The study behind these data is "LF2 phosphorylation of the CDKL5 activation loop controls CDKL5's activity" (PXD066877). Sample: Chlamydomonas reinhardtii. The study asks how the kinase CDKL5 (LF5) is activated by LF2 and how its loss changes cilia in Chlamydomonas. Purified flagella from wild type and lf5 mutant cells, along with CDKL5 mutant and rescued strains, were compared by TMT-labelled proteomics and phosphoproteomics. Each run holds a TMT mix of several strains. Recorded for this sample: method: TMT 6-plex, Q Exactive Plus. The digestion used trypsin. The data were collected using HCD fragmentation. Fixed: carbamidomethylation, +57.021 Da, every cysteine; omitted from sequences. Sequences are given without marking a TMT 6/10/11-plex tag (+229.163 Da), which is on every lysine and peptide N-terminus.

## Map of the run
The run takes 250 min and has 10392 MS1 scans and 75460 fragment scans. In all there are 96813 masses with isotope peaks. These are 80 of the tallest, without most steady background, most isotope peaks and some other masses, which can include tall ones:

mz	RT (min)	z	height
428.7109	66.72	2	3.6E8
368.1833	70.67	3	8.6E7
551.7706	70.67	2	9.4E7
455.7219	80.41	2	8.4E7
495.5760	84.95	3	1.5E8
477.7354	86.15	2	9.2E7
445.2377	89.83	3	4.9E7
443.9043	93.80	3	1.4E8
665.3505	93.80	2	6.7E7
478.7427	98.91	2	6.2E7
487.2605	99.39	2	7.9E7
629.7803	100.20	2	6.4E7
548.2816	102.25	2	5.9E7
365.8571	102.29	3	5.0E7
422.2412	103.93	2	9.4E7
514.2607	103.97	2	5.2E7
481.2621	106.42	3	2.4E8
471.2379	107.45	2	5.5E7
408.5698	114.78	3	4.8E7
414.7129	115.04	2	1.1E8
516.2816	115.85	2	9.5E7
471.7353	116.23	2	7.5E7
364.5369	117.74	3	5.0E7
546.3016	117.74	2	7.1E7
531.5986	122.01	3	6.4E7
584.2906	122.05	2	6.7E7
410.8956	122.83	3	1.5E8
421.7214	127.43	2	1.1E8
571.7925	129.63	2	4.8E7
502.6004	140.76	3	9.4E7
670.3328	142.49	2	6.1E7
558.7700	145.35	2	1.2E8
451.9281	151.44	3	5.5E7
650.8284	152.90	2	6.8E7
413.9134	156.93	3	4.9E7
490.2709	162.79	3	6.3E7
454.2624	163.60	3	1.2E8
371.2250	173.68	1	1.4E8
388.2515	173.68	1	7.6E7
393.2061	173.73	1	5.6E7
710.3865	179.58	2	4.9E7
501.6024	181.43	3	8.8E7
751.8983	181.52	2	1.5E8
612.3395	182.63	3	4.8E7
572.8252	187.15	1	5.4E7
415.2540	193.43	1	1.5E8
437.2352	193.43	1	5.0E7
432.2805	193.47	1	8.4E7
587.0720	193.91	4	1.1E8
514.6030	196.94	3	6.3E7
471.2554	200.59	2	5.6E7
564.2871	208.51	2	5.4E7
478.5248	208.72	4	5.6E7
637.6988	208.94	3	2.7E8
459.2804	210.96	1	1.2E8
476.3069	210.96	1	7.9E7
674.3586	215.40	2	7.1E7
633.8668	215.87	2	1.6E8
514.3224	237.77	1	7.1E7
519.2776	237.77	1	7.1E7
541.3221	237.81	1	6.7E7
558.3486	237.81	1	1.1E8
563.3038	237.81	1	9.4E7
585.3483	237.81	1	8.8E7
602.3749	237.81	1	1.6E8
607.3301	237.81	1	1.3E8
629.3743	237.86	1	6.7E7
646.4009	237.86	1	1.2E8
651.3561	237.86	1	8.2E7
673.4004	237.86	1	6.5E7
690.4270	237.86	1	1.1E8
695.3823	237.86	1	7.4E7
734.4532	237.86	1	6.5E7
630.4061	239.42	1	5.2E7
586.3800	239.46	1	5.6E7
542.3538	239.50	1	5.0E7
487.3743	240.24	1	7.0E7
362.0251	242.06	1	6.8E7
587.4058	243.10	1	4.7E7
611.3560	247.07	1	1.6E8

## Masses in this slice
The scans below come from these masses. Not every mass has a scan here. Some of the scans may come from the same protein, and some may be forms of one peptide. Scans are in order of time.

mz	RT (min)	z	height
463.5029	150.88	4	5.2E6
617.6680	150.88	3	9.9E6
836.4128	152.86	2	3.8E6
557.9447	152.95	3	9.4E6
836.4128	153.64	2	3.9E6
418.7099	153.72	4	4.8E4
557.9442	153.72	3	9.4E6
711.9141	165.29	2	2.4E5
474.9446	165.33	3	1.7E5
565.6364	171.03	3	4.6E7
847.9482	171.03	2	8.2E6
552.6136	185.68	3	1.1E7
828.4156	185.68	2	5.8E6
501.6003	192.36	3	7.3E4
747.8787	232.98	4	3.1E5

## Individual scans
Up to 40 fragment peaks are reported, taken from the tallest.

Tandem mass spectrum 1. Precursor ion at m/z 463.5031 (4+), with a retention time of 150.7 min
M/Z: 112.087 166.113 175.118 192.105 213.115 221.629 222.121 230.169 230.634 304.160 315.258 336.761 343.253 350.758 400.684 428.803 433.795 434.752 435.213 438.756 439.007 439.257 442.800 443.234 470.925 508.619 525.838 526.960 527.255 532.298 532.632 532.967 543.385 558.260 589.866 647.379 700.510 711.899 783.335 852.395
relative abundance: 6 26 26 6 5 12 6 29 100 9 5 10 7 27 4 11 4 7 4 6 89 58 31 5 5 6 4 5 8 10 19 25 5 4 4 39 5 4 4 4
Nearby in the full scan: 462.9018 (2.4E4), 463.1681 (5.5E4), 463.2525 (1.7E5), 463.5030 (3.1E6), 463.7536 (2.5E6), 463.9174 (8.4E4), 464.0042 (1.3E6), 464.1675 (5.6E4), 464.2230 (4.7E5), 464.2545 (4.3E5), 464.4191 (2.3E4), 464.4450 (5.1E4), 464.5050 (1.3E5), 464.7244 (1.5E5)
Top candidate: LKPSPS(+79.97)QDERR
Conf.: 0.80
Also possible: LKPS(+79.97)PSQDERR (0.15)
Localization is not certain.
Source protein: Uncharacterized protein (CHLRE_10g450450v5, A0A2K3DB52)
Ion assignments (first sequence): y1 (175.12); y2²⁺ (166.11); y3²⁺ (230.63); b1 (343.25); b2 (700.51); b2²⁺ (350.76); b4²⁺ (442.80); y3-NH3 (443.23); y3-H2O²⁺ (221.63); y3-NH3²⁺ (222.12); y4-NH3 (558.26); y7-H3PO4²⁺ (435.21); y9-H3PO4²⁺ (527.26); b4-H2O²⁺ (433.80); b6-H3PO4²⁺ (525.84); b7-H3PO4²⁺ (589.87); b8-H3PO4²⁺ (647.38); b9-H3PO4²⁺ (711.90); a1 (315.26); parent-H3PO4⁴⁺ (439.01); R-NH3 immonium (112.09); cleaved tag (230.17); parent-H3PO4⁴⁺+i (439.26)

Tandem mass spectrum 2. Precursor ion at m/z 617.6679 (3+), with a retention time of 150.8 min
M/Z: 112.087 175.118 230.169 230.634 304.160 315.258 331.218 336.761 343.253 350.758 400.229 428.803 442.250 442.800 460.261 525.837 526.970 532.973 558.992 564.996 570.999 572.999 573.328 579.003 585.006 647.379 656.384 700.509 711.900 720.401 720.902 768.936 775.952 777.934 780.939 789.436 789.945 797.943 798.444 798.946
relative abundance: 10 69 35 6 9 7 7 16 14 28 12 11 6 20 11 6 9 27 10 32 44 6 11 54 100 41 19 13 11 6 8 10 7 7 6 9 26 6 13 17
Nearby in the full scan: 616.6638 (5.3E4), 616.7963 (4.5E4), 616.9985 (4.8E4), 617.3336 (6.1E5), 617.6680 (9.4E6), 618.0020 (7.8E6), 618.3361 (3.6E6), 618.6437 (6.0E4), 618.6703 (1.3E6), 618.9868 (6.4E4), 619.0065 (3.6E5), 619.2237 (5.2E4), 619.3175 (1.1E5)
Top candidate: LKPSPS(+79.97)QDERR
Conf.: 0.85
Also possible: LKPS(+79.97)PSQDERR (0.10)
Localization is not certain.
Source protein: Uncharacterized protein (CHLRE_10g450450v5, A0A2K3DB52)
Ion assignments (first sequence): y1 (175.12); y2 (331.22); y3 (460.26); y3²⁺ (230.63); b1 (343.25); b2 (700.51); b2²⁺ (350.76); b4²⁺ (442.80); y3-H2O (442.25); b6-H3PO4²⁺ (525.84); b8-H3PO4²⁺ (647.38); b9-H3PO4²⁺ (711.90); b10-H3PO4²⁺ (789.95); a1 (315.26); parent-H3PO4³⁺ (585.01); R-NH3 immonium (112.09); cleaved tag (230.17)

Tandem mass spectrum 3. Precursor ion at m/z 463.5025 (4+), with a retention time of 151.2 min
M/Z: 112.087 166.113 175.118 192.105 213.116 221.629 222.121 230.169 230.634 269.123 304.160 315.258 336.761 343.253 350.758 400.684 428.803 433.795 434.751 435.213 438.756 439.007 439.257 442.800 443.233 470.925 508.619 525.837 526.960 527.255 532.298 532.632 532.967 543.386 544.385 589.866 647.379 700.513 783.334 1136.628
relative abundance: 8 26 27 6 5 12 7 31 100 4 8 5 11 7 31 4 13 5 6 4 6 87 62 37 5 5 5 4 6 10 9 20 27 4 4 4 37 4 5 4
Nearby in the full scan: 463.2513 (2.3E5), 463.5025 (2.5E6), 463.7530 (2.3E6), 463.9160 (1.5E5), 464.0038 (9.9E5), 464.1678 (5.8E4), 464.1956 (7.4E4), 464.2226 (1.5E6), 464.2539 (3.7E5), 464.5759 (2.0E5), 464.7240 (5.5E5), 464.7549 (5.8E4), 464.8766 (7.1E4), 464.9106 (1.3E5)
Same neutral mass as scan 2, in a different charge state and at about the same time. Recurring here: scan 2's b1, b2, b2²⁺, b4²⁺, y1 and y3²⁺.
Top candidate: LKPSPS(+79.97)QDERR
Conf.: 0.80
Also possible: LKPS(+79.97)PSQDERR (0.15)
Localization is not certain.
Source protein: Uncharacterized protein (CHLRE_10g450450v5, A0A2K3DB52)
Ion assignments (first sequence): y1 (175.12); y2²⁺ (166.11); y3²⁺ (230.63); b1 (343.25); b2 (700.51); b2²⁺ (350.76); b4²⁺ (442.80); y3-NH3 (443.23); y3-H2O²⁺ (221.63); y3-NH3²⁺ (222.12); y7-H3PO4²⁺ (435.21); y9-H3PO4²⁺ (527.26); b4-H2O²⁺ (433.80); b6-H3PO4²⁺ (525.84); b7-H3PO4²⁺ (589.87); b8-H3PO4²⁺ (647.38); a1 (315.26); parent-H3PO4⁴⁺ (439.01); R-NH3 immonium (112.09); cleaved tag (230.17); parent-H3PO4⁴⁺+i (439.26)

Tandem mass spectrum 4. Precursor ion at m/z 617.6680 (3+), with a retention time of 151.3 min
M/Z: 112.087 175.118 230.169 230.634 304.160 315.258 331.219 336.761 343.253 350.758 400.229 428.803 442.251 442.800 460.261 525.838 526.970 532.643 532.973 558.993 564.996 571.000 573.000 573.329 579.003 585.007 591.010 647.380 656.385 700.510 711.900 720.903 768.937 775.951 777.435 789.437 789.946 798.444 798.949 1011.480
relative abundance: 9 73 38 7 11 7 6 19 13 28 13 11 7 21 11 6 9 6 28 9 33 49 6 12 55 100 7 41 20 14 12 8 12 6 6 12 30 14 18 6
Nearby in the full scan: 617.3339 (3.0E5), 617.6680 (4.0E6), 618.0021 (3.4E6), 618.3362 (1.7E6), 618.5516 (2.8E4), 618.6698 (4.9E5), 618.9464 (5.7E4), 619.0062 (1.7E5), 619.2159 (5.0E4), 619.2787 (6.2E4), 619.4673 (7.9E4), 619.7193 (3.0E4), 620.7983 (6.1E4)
The same precursor as scan 2. The peaks in common include that scan's b1, b2, b2²⁺, b4²⁺, y1, y2, y3 and y3²⁺.
Top candidate: LKPSPS(+79.97)QDERR
Conf.: 0.90
Also possible: LKPS(+79.97)PSQDERR (0.10)
Localization is not certain.
Source protein: Uncharacterized protein (CHLRE_10g450450v5, A0A2K3DB52)
Ion assignments (first sequence): y1 (175.12); y2 (331.22); y3 (460.26); y3²⁺ (230.63); b1 (343.25); b2 (700.51); b2²⁺ (350.76); b4²⁺ (442.80); y3-H2O (442.25); b6-H3PO4²⁺ (525.84); b8-H3PO4²⁺ (647.38); b9-H3PO4²⁺ (711.90); b10-H3PO4²⁺ (789.95); a1 (315.26); parent-H3PO4³⁺ (585.01); R-NH3 immonium (112.09); cleaved tag (230.17)

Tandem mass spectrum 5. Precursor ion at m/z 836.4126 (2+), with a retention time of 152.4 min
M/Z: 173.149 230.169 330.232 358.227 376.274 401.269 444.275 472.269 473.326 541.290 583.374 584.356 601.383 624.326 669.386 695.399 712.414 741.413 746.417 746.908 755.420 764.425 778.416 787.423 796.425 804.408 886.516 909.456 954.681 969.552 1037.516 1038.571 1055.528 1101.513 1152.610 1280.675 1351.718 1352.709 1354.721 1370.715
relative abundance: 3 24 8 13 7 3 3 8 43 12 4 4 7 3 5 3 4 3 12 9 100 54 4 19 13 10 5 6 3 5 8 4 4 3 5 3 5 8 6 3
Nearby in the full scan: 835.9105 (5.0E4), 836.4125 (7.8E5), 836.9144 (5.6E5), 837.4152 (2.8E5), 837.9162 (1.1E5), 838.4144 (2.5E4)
Top candidate: QNS(+79.97)M(+15.99)VGEQPK
Conf.: 0.99
Also possible: none close
Source protein: Uncharacterized protein (CHLRE_10g450450v5, A0A2K3DB52)
Ion assignments: y1 (376.27); y2 (473.33); y3 (601.38); y6 (886.52); b1 (358.23); b2 (472.27); y3-H2O (583.37); y3-NH3 (584.36); y4-H2O (712.41); y7-CH4SO (969.55); b3-H3PO4 (541.29); b8-H3PO4 (1101.51); a1 (330.23); a2 (444.28); parent-H3PO4²⁺ (787.42); parent-CH4SO²⁺ (804.41); cleaved tag (230.17)

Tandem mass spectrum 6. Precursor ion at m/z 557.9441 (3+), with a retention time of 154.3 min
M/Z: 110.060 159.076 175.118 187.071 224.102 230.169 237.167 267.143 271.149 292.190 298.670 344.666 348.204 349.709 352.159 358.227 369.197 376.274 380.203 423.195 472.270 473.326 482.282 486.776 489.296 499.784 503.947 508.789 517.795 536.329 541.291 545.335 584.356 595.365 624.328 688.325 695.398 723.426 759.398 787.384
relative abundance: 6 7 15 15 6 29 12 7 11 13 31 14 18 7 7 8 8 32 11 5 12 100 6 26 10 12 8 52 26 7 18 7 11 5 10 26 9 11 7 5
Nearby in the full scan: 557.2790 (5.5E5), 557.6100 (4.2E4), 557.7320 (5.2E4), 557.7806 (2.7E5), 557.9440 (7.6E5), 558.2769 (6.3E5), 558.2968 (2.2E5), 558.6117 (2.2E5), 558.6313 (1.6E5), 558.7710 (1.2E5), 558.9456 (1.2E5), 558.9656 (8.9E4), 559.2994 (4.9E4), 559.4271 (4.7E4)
Same neutral mass as scan 5, at another charge, but 2 min later. The peaks in common include that scan's b1, b2, y1 and y2.
Top candidate: QNS(+79.97)M(+15.99)VGEQPK
Conf.: 0.99
Also possible: none close
Source protein: Uncharacterized protein (CHLRE_10g450450v5, A0A2K3DB52)
Ion assignments: y1 (376.27); y2 (473.33); y2²⁺ (237.17); b1 (358.23); b2 (472.27); y3-NH3 (584.36); b3-H3PO4 (541.29); b4-H3PO4 (688.33); cleaved tag (230.17)

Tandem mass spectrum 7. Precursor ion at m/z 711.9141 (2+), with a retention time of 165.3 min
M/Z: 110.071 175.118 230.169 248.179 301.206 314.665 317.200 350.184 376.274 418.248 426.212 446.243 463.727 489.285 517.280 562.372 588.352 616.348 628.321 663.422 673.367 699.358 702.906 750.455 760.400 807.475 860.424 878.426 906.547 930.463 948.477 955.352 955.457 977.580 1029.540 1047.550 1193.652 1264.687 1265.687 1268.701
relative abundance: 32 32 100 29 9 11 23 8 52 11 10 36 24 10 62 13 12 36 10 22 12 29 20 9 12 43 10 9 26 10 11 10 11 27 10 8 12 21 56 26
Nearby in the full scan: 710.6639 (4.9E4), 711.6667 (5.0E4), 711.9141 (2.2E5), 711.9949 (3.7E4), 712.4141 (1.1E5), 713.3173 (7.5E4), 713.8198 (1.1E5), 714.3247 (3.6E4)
Top candidate: SEAVGSTSVK
Conf.: 0.99
Also possible: none close
Source protein: Uncharacterized protein (CHLRE_10g450450v5, A0A2K3DB52)
Ion assignments: y1 (376.27); y3 (562.37); y4 (663.42); y5 (750.46); y6 (807.48); y7 (906.55); y8 (977.58); b1 (317.20); b2 (446.24); b3 (517.28); b4 (616.35); b5 (673.37); b6 (760.40); b8 (948.48); b9 (1047.55); b8-H2O (930.46); b9-H2O (1029.54); a2 (418.25); a3 (489.29); a4 (588.35); parent-H2O²⁺ (702.91); cleaved tag (230.17)

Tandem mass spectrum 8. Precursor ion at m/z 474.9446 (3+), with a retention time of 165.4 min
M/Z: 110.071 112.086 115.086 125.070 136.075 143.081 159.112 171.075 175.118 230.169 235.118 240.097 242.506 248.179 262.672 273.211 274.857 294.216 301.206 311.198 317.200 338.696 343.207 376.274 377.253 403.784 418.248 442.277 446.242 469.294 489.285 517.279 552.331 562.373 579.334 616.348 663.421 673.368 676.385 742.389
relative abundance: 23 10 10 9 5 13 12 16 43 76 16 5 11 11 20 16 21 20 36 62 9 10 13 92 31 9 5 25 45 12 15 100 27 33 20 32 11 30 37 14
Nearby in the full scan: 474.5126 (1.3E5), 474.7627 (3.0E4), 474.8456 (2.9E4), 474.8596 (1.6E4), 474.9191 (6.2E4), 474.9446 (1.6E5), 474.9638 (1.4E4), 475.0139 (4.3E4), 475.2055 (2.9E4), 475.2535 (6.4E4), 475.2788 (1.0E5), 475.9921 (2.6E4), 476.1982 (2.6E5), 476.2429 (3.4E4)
Same neutral mass as scan 7, at another charge and at about the same time. Shared peaks include that scan's b1, b2, b3, b4, b5, y1, y3 and y4.
Top candidate: SEAVGSTSVK
Conf.: 0.99
Also possible: none close
Source protein: Uncharacterized protein (CHLRE_10g450450v5, A0A2K3DB52)
Ion assignments: y1 (376.27); y3 (562.37); y4 (663.42); b1 (317.20); b2 (446.24); b3 (517.28); b4 (616.35); b5 (673.37); b6-H2O (742.39); a2 (418.25); a3 (489.29); cleaved tag (230.17)

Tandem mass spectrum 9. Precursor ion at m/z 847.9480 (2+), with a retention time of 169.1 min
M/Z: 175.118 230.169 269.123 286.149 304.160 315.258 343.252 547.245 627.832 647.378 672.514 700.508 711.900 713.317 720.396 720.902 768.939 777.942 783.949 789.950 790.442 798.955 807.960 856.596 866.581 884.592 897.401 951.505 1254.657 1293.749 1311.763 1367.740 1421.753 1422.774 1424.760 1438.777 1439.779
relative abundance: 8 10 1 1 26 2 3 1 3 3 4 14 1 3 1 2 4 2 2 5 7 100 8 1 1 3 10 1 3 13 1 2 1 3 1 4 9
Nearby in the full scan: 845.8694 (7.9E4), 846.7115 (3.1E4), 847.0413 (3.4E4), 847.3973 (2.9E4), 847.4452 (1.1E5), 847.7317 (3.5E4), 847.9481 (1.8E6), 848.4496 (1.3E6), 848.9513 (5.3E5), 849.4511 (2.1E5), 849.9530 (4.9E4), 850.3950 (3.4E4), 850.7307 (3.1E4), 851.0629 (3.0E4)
Against scan 2, the neutral mass is about 156.10 Da lighter. Shared peaks include scan 2's b1, b2 and y1. Shifted by that mass: that scan's y3 to 304.16 (y2 here).
Top candidate: LKPSPS(+79.97)QDER
Conf.: 0.95
Also possible: LKPS(+79.97)PSQDER (0.05)
Localization is not certain.
Source protein: Uncharacterized protein (CHLRE_10g450450v5, A0A2K3DB52)
Ion assignments (first sequence): y1 (175.12); y2 (304.16); y4 (547.25); b1 (343.25); b2 (700.51); b4 (884.59); y2-H2O (286.15); y6-H3PO4 (713.32); y8-H3PO4 (897.40); y9-H3PO4 (1254.66); y9-H3PO4²⁺ (627.83); b4-H2O (866.58); b8-H3PO4 (1293.75); b8-H3PO4²⁺ (647.38); b9-H3PO4²⁺ (711.90); a1 (315.26); a2 (672.51); a4 (856.60); parent-H3PO4²⁺ (798.96); cleaved tag (230.17)

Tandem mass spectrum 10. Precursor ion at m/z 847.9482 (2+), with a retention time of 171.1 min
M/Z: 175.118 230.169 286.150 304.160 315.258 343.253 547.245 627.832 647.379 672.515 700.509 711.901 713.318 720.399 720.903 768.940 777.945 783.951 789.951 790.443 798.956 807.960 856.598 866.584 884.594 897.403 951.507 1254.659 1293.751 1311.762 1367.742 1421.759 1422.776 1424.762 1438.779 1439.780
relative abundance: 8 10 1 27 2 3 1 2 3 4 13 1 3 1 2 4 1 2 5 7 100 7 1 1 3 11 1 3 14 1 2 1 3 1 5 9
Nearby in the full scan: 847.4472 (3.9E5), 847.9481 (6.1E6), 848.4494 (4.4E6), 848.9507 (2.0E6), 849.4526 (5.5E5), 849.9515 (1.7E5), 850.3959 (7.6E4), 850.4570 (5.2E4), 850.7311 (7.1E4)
Same precursor as scan 9, but 2 min later. Recurring here: that scan's b1, b2, b4, y1, y2 and y4.
Top candidate: LKPSPS(+79.97)QDER
Conf.: 0.95
Also possible: LKPS(+79.97)PSQDER (0.05)
Localization is not certain.
Source protein: Uncharacterized protein (CHLRE_10g450450v5, A0A2K3DB52)
Ion assignments (first sequence): y1 (175.12); y2 (304.16); y4 (547.25); b1 (343.25); b2 (700.51); b4 (884.59); y2-H2O (286.15); y6-H3PO4 (713.32); y8-H3PO4 (897.40); y9-H3PO4 (1254.66); y9-H3PO4²⁺ (627.83); b4-H2O (866.58); b8-H3PO4 (1293.75); b8-H3PO4²⁺ (647.38); b9-H3PO4²⁺ (711.90); a1 (315.26); a2 (672.52); a4 (856.60); parent-H3PO4²⁺ (798.96); cleaved tag (230.17)

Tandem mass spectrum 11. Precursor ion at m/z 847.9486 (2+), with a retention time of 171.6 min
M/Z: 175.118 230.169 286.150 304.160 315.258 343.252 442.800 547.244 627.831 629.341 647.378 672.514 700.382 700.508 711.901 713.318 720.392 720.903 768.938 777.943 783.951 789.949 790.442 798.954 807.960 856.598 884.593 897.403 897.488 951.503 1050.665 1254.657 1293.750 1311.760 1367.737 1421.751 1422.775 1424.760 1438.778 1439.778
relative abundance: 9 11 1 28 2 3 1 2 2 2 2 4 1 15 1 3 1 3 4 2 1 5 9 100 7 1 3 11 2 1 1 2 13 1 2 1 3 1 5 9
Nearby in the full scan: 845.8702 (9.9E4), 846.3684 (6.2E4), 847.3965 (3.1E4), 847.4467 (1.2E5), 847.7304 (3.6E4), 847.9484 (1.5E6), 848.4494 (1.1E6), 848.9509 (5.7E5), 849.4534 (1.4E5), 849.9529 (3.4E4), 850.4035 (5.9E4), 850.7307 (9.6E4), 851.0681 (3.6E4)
The same precursor as scan 10. The peaks in common include that scan's b1, b2, b4, y1, y2 and y4.
Top candidate: LKPSPS(+79.97)QDER
Conf.: 0.98
Also possible: none close
Source protein: Uncharacterized protein (CHLRE_10g450450v5, A0A2K3DB52)
Ion assignments: y1 (175.12); y2 (304.16); y4 (547.24); b1 (343.25); b2 (700.51); b4 (884.59); y2-H2O (286.15); y6-H3PO4 (713.32); y8-H3PO4 (897.40); y9-H3PO4 (1254.66); y9-H3PO4²⁺ (627.83); b6-H3PO4 (1050.67); b8-H3PO4 (1293.75); b8-H3PO4²⁺ (647.38); b9-H3PO4²⁺ (711.90); a1 (315.26); a2 (672.51); a4 (856.60); parent-H3PO4²⁺ (798.95); cleaved tag (230.17)

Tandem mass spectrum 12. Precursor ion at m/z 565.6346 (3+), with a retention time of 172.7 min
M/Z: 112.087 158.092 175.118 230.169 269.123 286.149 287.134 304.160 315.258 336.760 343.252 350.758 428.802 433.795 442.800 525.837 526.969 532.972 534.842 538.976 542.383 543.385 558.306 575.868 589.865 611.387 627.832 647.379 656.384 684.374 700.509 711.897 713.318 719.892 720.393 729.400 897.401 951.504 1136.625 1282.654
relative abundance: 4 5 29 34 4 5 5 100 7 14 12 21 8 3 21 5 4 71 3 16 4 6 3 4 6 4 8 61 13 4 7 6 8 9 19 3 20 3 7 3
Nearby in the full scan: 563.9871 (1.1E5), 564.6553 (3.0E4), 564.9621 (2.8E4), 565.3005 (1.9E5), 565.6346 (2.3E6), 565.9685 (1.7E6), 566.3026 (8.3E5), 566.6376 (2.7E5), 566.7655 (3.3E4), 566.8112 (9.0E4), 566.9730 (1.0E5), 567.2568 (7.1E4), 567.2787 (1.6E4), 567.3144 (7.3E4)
Same neutral mass as scan 10, in a different charge state, but 2 min later. Shared peaks include scan 10's b1, b2, y1 and y2.
Top candidate: LKPSPS(+79.97)QDER
Conf.: 0.70
Also possible: LKPS(+79.97)PSQDER (0.30)
Localization is not certain.
Source protein: Uncharacterized protein (CHLRE_10g450450v5, A0A2K3DB52)
Ion assignments (first sequence): y1 (175.12); y2 (304.16); b1 (343.25); b2 (700.51); b2²⁺ (350.76); b4²⁺ (442.80); y1-NH3 (158.09); y2-H2O (286.15); y2-NH3 (287.13); y6-H3PO4 (713.32); y8-H3PO4 (897.40); y9-H3PO4²⁺ (627.83); b4-H2O²⁺ (433.80); b6-H3PO4²⁺ (525.84); b7-H3PO4²⁺ (589.87); b8-H3PO4²⁺ (647.38); b9-H3PO4²⁺ (711.90); a1 (315.26); parent-H3PO4³⁺ (532.97); R-NH3 immonium (112.09); cleaved tag (230.17)

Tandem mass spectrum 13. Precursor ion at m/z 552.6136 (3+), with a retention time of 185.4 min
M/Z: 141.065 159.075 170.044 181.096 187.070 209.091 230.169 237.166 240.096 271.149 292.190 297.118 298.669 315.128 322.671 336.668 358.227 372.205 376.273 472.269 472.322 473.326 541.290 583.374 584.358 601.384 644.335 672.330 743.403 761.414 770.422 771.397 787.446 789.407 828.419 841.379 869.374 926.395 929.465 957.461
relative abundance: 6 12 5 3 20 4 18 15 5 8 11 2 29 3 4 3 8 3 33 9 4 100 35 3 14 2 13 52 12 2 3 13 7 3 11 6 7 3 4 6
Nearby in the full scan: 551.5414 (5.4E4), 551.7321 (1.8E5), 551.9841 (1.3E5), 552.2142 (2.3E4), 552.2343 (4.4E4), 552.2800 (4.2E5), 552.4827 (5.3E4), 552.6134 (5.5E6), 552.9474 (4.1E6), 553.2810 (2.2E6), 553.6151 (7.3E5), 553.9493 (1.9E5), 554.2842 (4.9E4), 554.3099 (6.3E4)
Compared with scan 6, the neutral mass is about 15.99 Da lighter. Recurring here: scan 6's b1, b2, y1, y2 and y2²⁺.
Top candidate: QNS(+79.97)MVGEQPK
Conf.: 0.99
Also possible: none close
Source protein: Uncharacterized protein (CHLRE_10g450450v5, A0A2K3DB52)
Ion assignments: y1 (376.27); y2 (473.33); y2²⁺ (237.17); y3 (601.38); y5 (787.45); b1 (358.23); b2 (472.27); b5 (869.37); b6 (926.40); y3-H2O (583.37); y3-NH3 (584.36); y5-NH3 (770.42); b3-H3PO4 (541.29); b4-H3PO4 (672.33); b5-H3PO4 (771.40); b6-H3PO4 (828.42); b7-H3PO4 (957.46); a5 (841.38); GE-CO internal (159.08); GE internal (187.07); GEQ-H2O internal (297.12); GEQ internal (315.13); cleaved tag (230.17)

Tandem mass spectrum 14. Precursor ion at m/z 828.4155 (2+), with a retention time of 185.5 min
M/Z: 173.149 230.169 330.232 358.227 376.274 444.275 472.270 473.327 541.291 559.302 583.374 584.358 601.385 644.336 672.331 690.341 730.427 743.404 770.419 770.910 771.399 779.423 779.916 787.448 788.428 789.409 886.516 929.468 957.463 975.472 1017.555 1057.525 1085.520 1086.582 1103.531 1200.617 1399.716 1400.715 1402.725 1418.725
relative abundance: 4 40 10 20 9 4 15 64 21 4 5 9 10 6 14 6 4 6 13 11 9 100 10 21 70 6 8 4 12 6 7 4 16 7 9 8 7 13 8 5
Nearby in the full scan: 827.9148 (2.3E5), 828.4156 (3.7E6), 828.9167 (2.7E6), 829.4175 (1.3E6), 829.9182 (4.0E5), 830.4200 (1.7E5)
The same neutral mass as scan 13, at another charge and at about the same time. Recurring here: scan 13's b1, b2, y1, y2, y3 and y5.
Top candidate: QNS(+79.97)MVGEQPK
Conf.: 0.99
Also possible: none close
Source protein: Uncharacterized protein (CHLRE_10g450450v5, A0A2K3DB52)
Ion assignments: y1 (376.27); y2 (473.33); y3 (601.39); y4 (730.43); y5 (787.45); y6 (886.52); y7 (1017.56); b1 (358.23); b2 (472.27); y3-H2O (583.37); y3-NH3 (584.36); y5-NH3 (770.42); y8-H3PO4 (1086.58); y9-H3PO4 (1200.62); b3-H3PO4 (541.29); b4-H3PO4 (672.33); b5-H3PO4 (771.40); b7-H3PO4 (957.46); b8-H3PO4 (1085.52); a1 (330.23); a2 (444.28); parent-H3PO4²⁺ (779.42); cleaved tag (230.17)

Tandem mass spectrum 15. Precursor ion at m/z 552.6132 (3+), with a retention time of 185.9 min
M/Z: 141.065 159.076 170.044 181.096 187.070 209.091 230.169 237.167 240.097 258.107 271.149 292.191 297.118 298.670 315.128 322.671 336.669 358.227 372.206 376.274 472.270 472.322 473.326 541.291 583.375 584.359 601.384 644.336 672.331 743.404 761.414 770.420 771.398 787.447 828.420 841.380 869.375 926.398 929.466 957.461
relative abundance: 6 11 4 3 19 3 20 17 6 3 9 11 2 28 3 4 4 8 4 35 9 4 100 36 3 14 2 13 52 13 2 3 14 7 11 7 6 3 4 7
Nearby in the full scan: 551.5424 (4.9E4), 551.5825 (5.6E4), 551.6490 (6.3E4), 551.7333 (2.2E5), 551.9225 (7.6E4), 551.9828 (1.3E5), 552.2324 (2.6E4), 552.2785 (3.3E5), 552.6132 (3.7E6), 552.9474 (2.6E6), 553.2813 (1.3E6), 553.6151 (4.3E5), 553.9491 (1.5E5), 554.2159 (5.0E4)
Same precursor as scan 13. Shared peaks include scan 13's b2, b5, b6, y1, y2, y2²⁺, y3 and y5.
Top candidate: QNS(+79.97)MVGEQPK
Conf.: 0.99
Also possible: none close
Source protein: Uncharacterized protein (CHLRE_10g450450v5, A0A2K3DB52)
Ion assignments: y1 (376.27); y2 (473.33); y2²⁺ (237.17); y3 (601.38); y5 (787.45); b1 (358.23); b2 (472.27); b5 (869.38); b6 (926.40); y3-H2O (583.38); y3-NH3 (584.36); y5-NH3 (770.42); b3-H3PO4 (541.29); b4-H3PO4 (672.33); b5-H3PO4 (771.40); b6-H3PO4 (828.42); b7-H3PO4 (957.46); a5 (841.38); GE-CO internal (159.08); GE internal (187.07); EQ-H2O internal (240.10); EQ internal (258.11); GEQ-H2O internal (297.12); GEQ internal (315.13); cleaved tag (230.17)

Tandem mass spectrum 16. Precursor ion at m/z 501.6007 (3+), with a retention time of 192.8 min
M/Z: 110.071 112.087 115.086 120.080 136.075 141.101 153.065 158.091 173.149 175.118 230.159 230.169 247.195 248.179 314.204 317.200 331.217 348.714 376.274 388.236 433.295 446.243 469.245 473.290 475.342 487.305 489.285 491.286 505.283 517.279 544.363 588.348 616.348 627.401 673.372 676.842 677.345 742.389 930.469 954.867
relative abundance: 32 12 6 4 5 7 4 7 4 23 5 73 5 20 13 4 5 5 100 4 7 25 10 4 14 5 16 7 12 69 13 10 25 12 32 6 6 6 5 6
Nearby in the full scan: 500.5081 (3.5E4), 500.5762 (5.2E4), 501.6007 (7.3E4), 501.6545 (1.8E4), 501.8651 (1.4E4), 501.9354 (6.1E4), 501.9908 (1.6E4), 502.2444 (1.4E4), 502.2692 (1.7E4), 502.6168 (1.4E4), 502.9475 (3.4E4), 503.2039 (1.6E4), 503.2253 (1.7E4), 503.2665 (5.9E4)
Relative to scan 7, this peptide measures about 79.97 Da heavier. The peaks in common include scan 7's b1, b2, b3, b4, b5 and y1.
Top candidate: SEAVGSTS(+79.97)VK
Conf.: 0.85
Also possible: SEAVGS(+79.97)TSVK (0.10)
Localization is not certain.
Source protein: Uncharacterized protein (CHLRE_10g450450v5, A0A2K3DB52)
Ion assignments (first sequence): y1 (376.27); y2 (475.34); b1 (317.20); b2 (446.24); b3 (517.28); b4 (616.35); b5 (673.37); y3-H3PO4 (544.36); b6-H2O (742.39); b8-H3PO4 (930.47); a3 (489.29); a4 (588.35); cleaved tag (230.17)

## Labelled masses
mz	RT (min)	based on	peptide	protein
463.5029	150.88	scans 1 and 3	LKPSPS(+79.97)QDERR (site uncertain)	Uncharacterized protein (A0A2K3DB52)
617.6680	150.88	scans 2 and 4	LKPSPS(+79.97)QDERR (site uncertain)	Uncharacterized protein (A0A2K3DB52)
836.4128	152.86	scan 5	QNS(+79.97)M(+15.99)VGEQPK	Uncharacterized protein (A0A2K3DB52)
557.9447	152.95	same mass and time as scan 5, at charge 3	QNS(+79.97)M(+15.99)VGEQPK	Uncharacterized protein (A0A2K3DB52)
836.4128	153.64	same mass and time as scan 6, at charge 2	QNS(+79.97)M(+15.99)VGEQPK	Uncharacterized protein (A0A2K3DB52)
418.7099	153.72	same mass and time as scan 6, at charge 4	QNS(+79.97)M(+15.99)VGEQPK	Uncharacterized protein (A0A2K3DB52)
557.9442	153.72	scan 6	QNS(+79.97)M(+15.99)VGEQPK	Uncharacterized protein (A0A2K3DB52)
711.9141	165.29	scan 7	SEAVGSTSVK	Uncharacterized protein (A0A2K3DB52)
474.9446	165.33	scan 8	SEAVGSTSVK	Uncharacterized protein (A0A2K3DB52)
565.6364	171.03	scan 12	LKPSPS(+79.97)QDER (site uncertain)	Uncharacterized protein (A0A2K3DB52)
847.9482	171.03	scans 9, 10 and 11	LKPSPS(+79.97)QDER	Uncharacterized protein (A0A2K3DB52)
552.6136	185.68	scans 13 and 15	QNS(+79.97)MVGEQPK	Uncharacterized protein (A0A2K3DB52)
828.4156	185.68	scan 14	QNS(+79.97)MVGEQPK	Uncharacterized protein (A0A2K3DB52)
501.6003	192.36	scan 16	SEAVGSTS(+79.97)VK (site uncertain)	Uncharacterized protein (A0A2K3DB52)
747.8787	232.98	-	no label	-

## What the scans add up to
- Scans 1, 2, 3, 4, 5, 6, 7, 8, 9, 10, 11, 12, 13, 14, 15 and 16: 4 peptides of Uncharacterized protein (CHLRE_10g450450v5, A0A2K3DB52). These scans cover residues 213-222 and 314-334 of its 524 residues.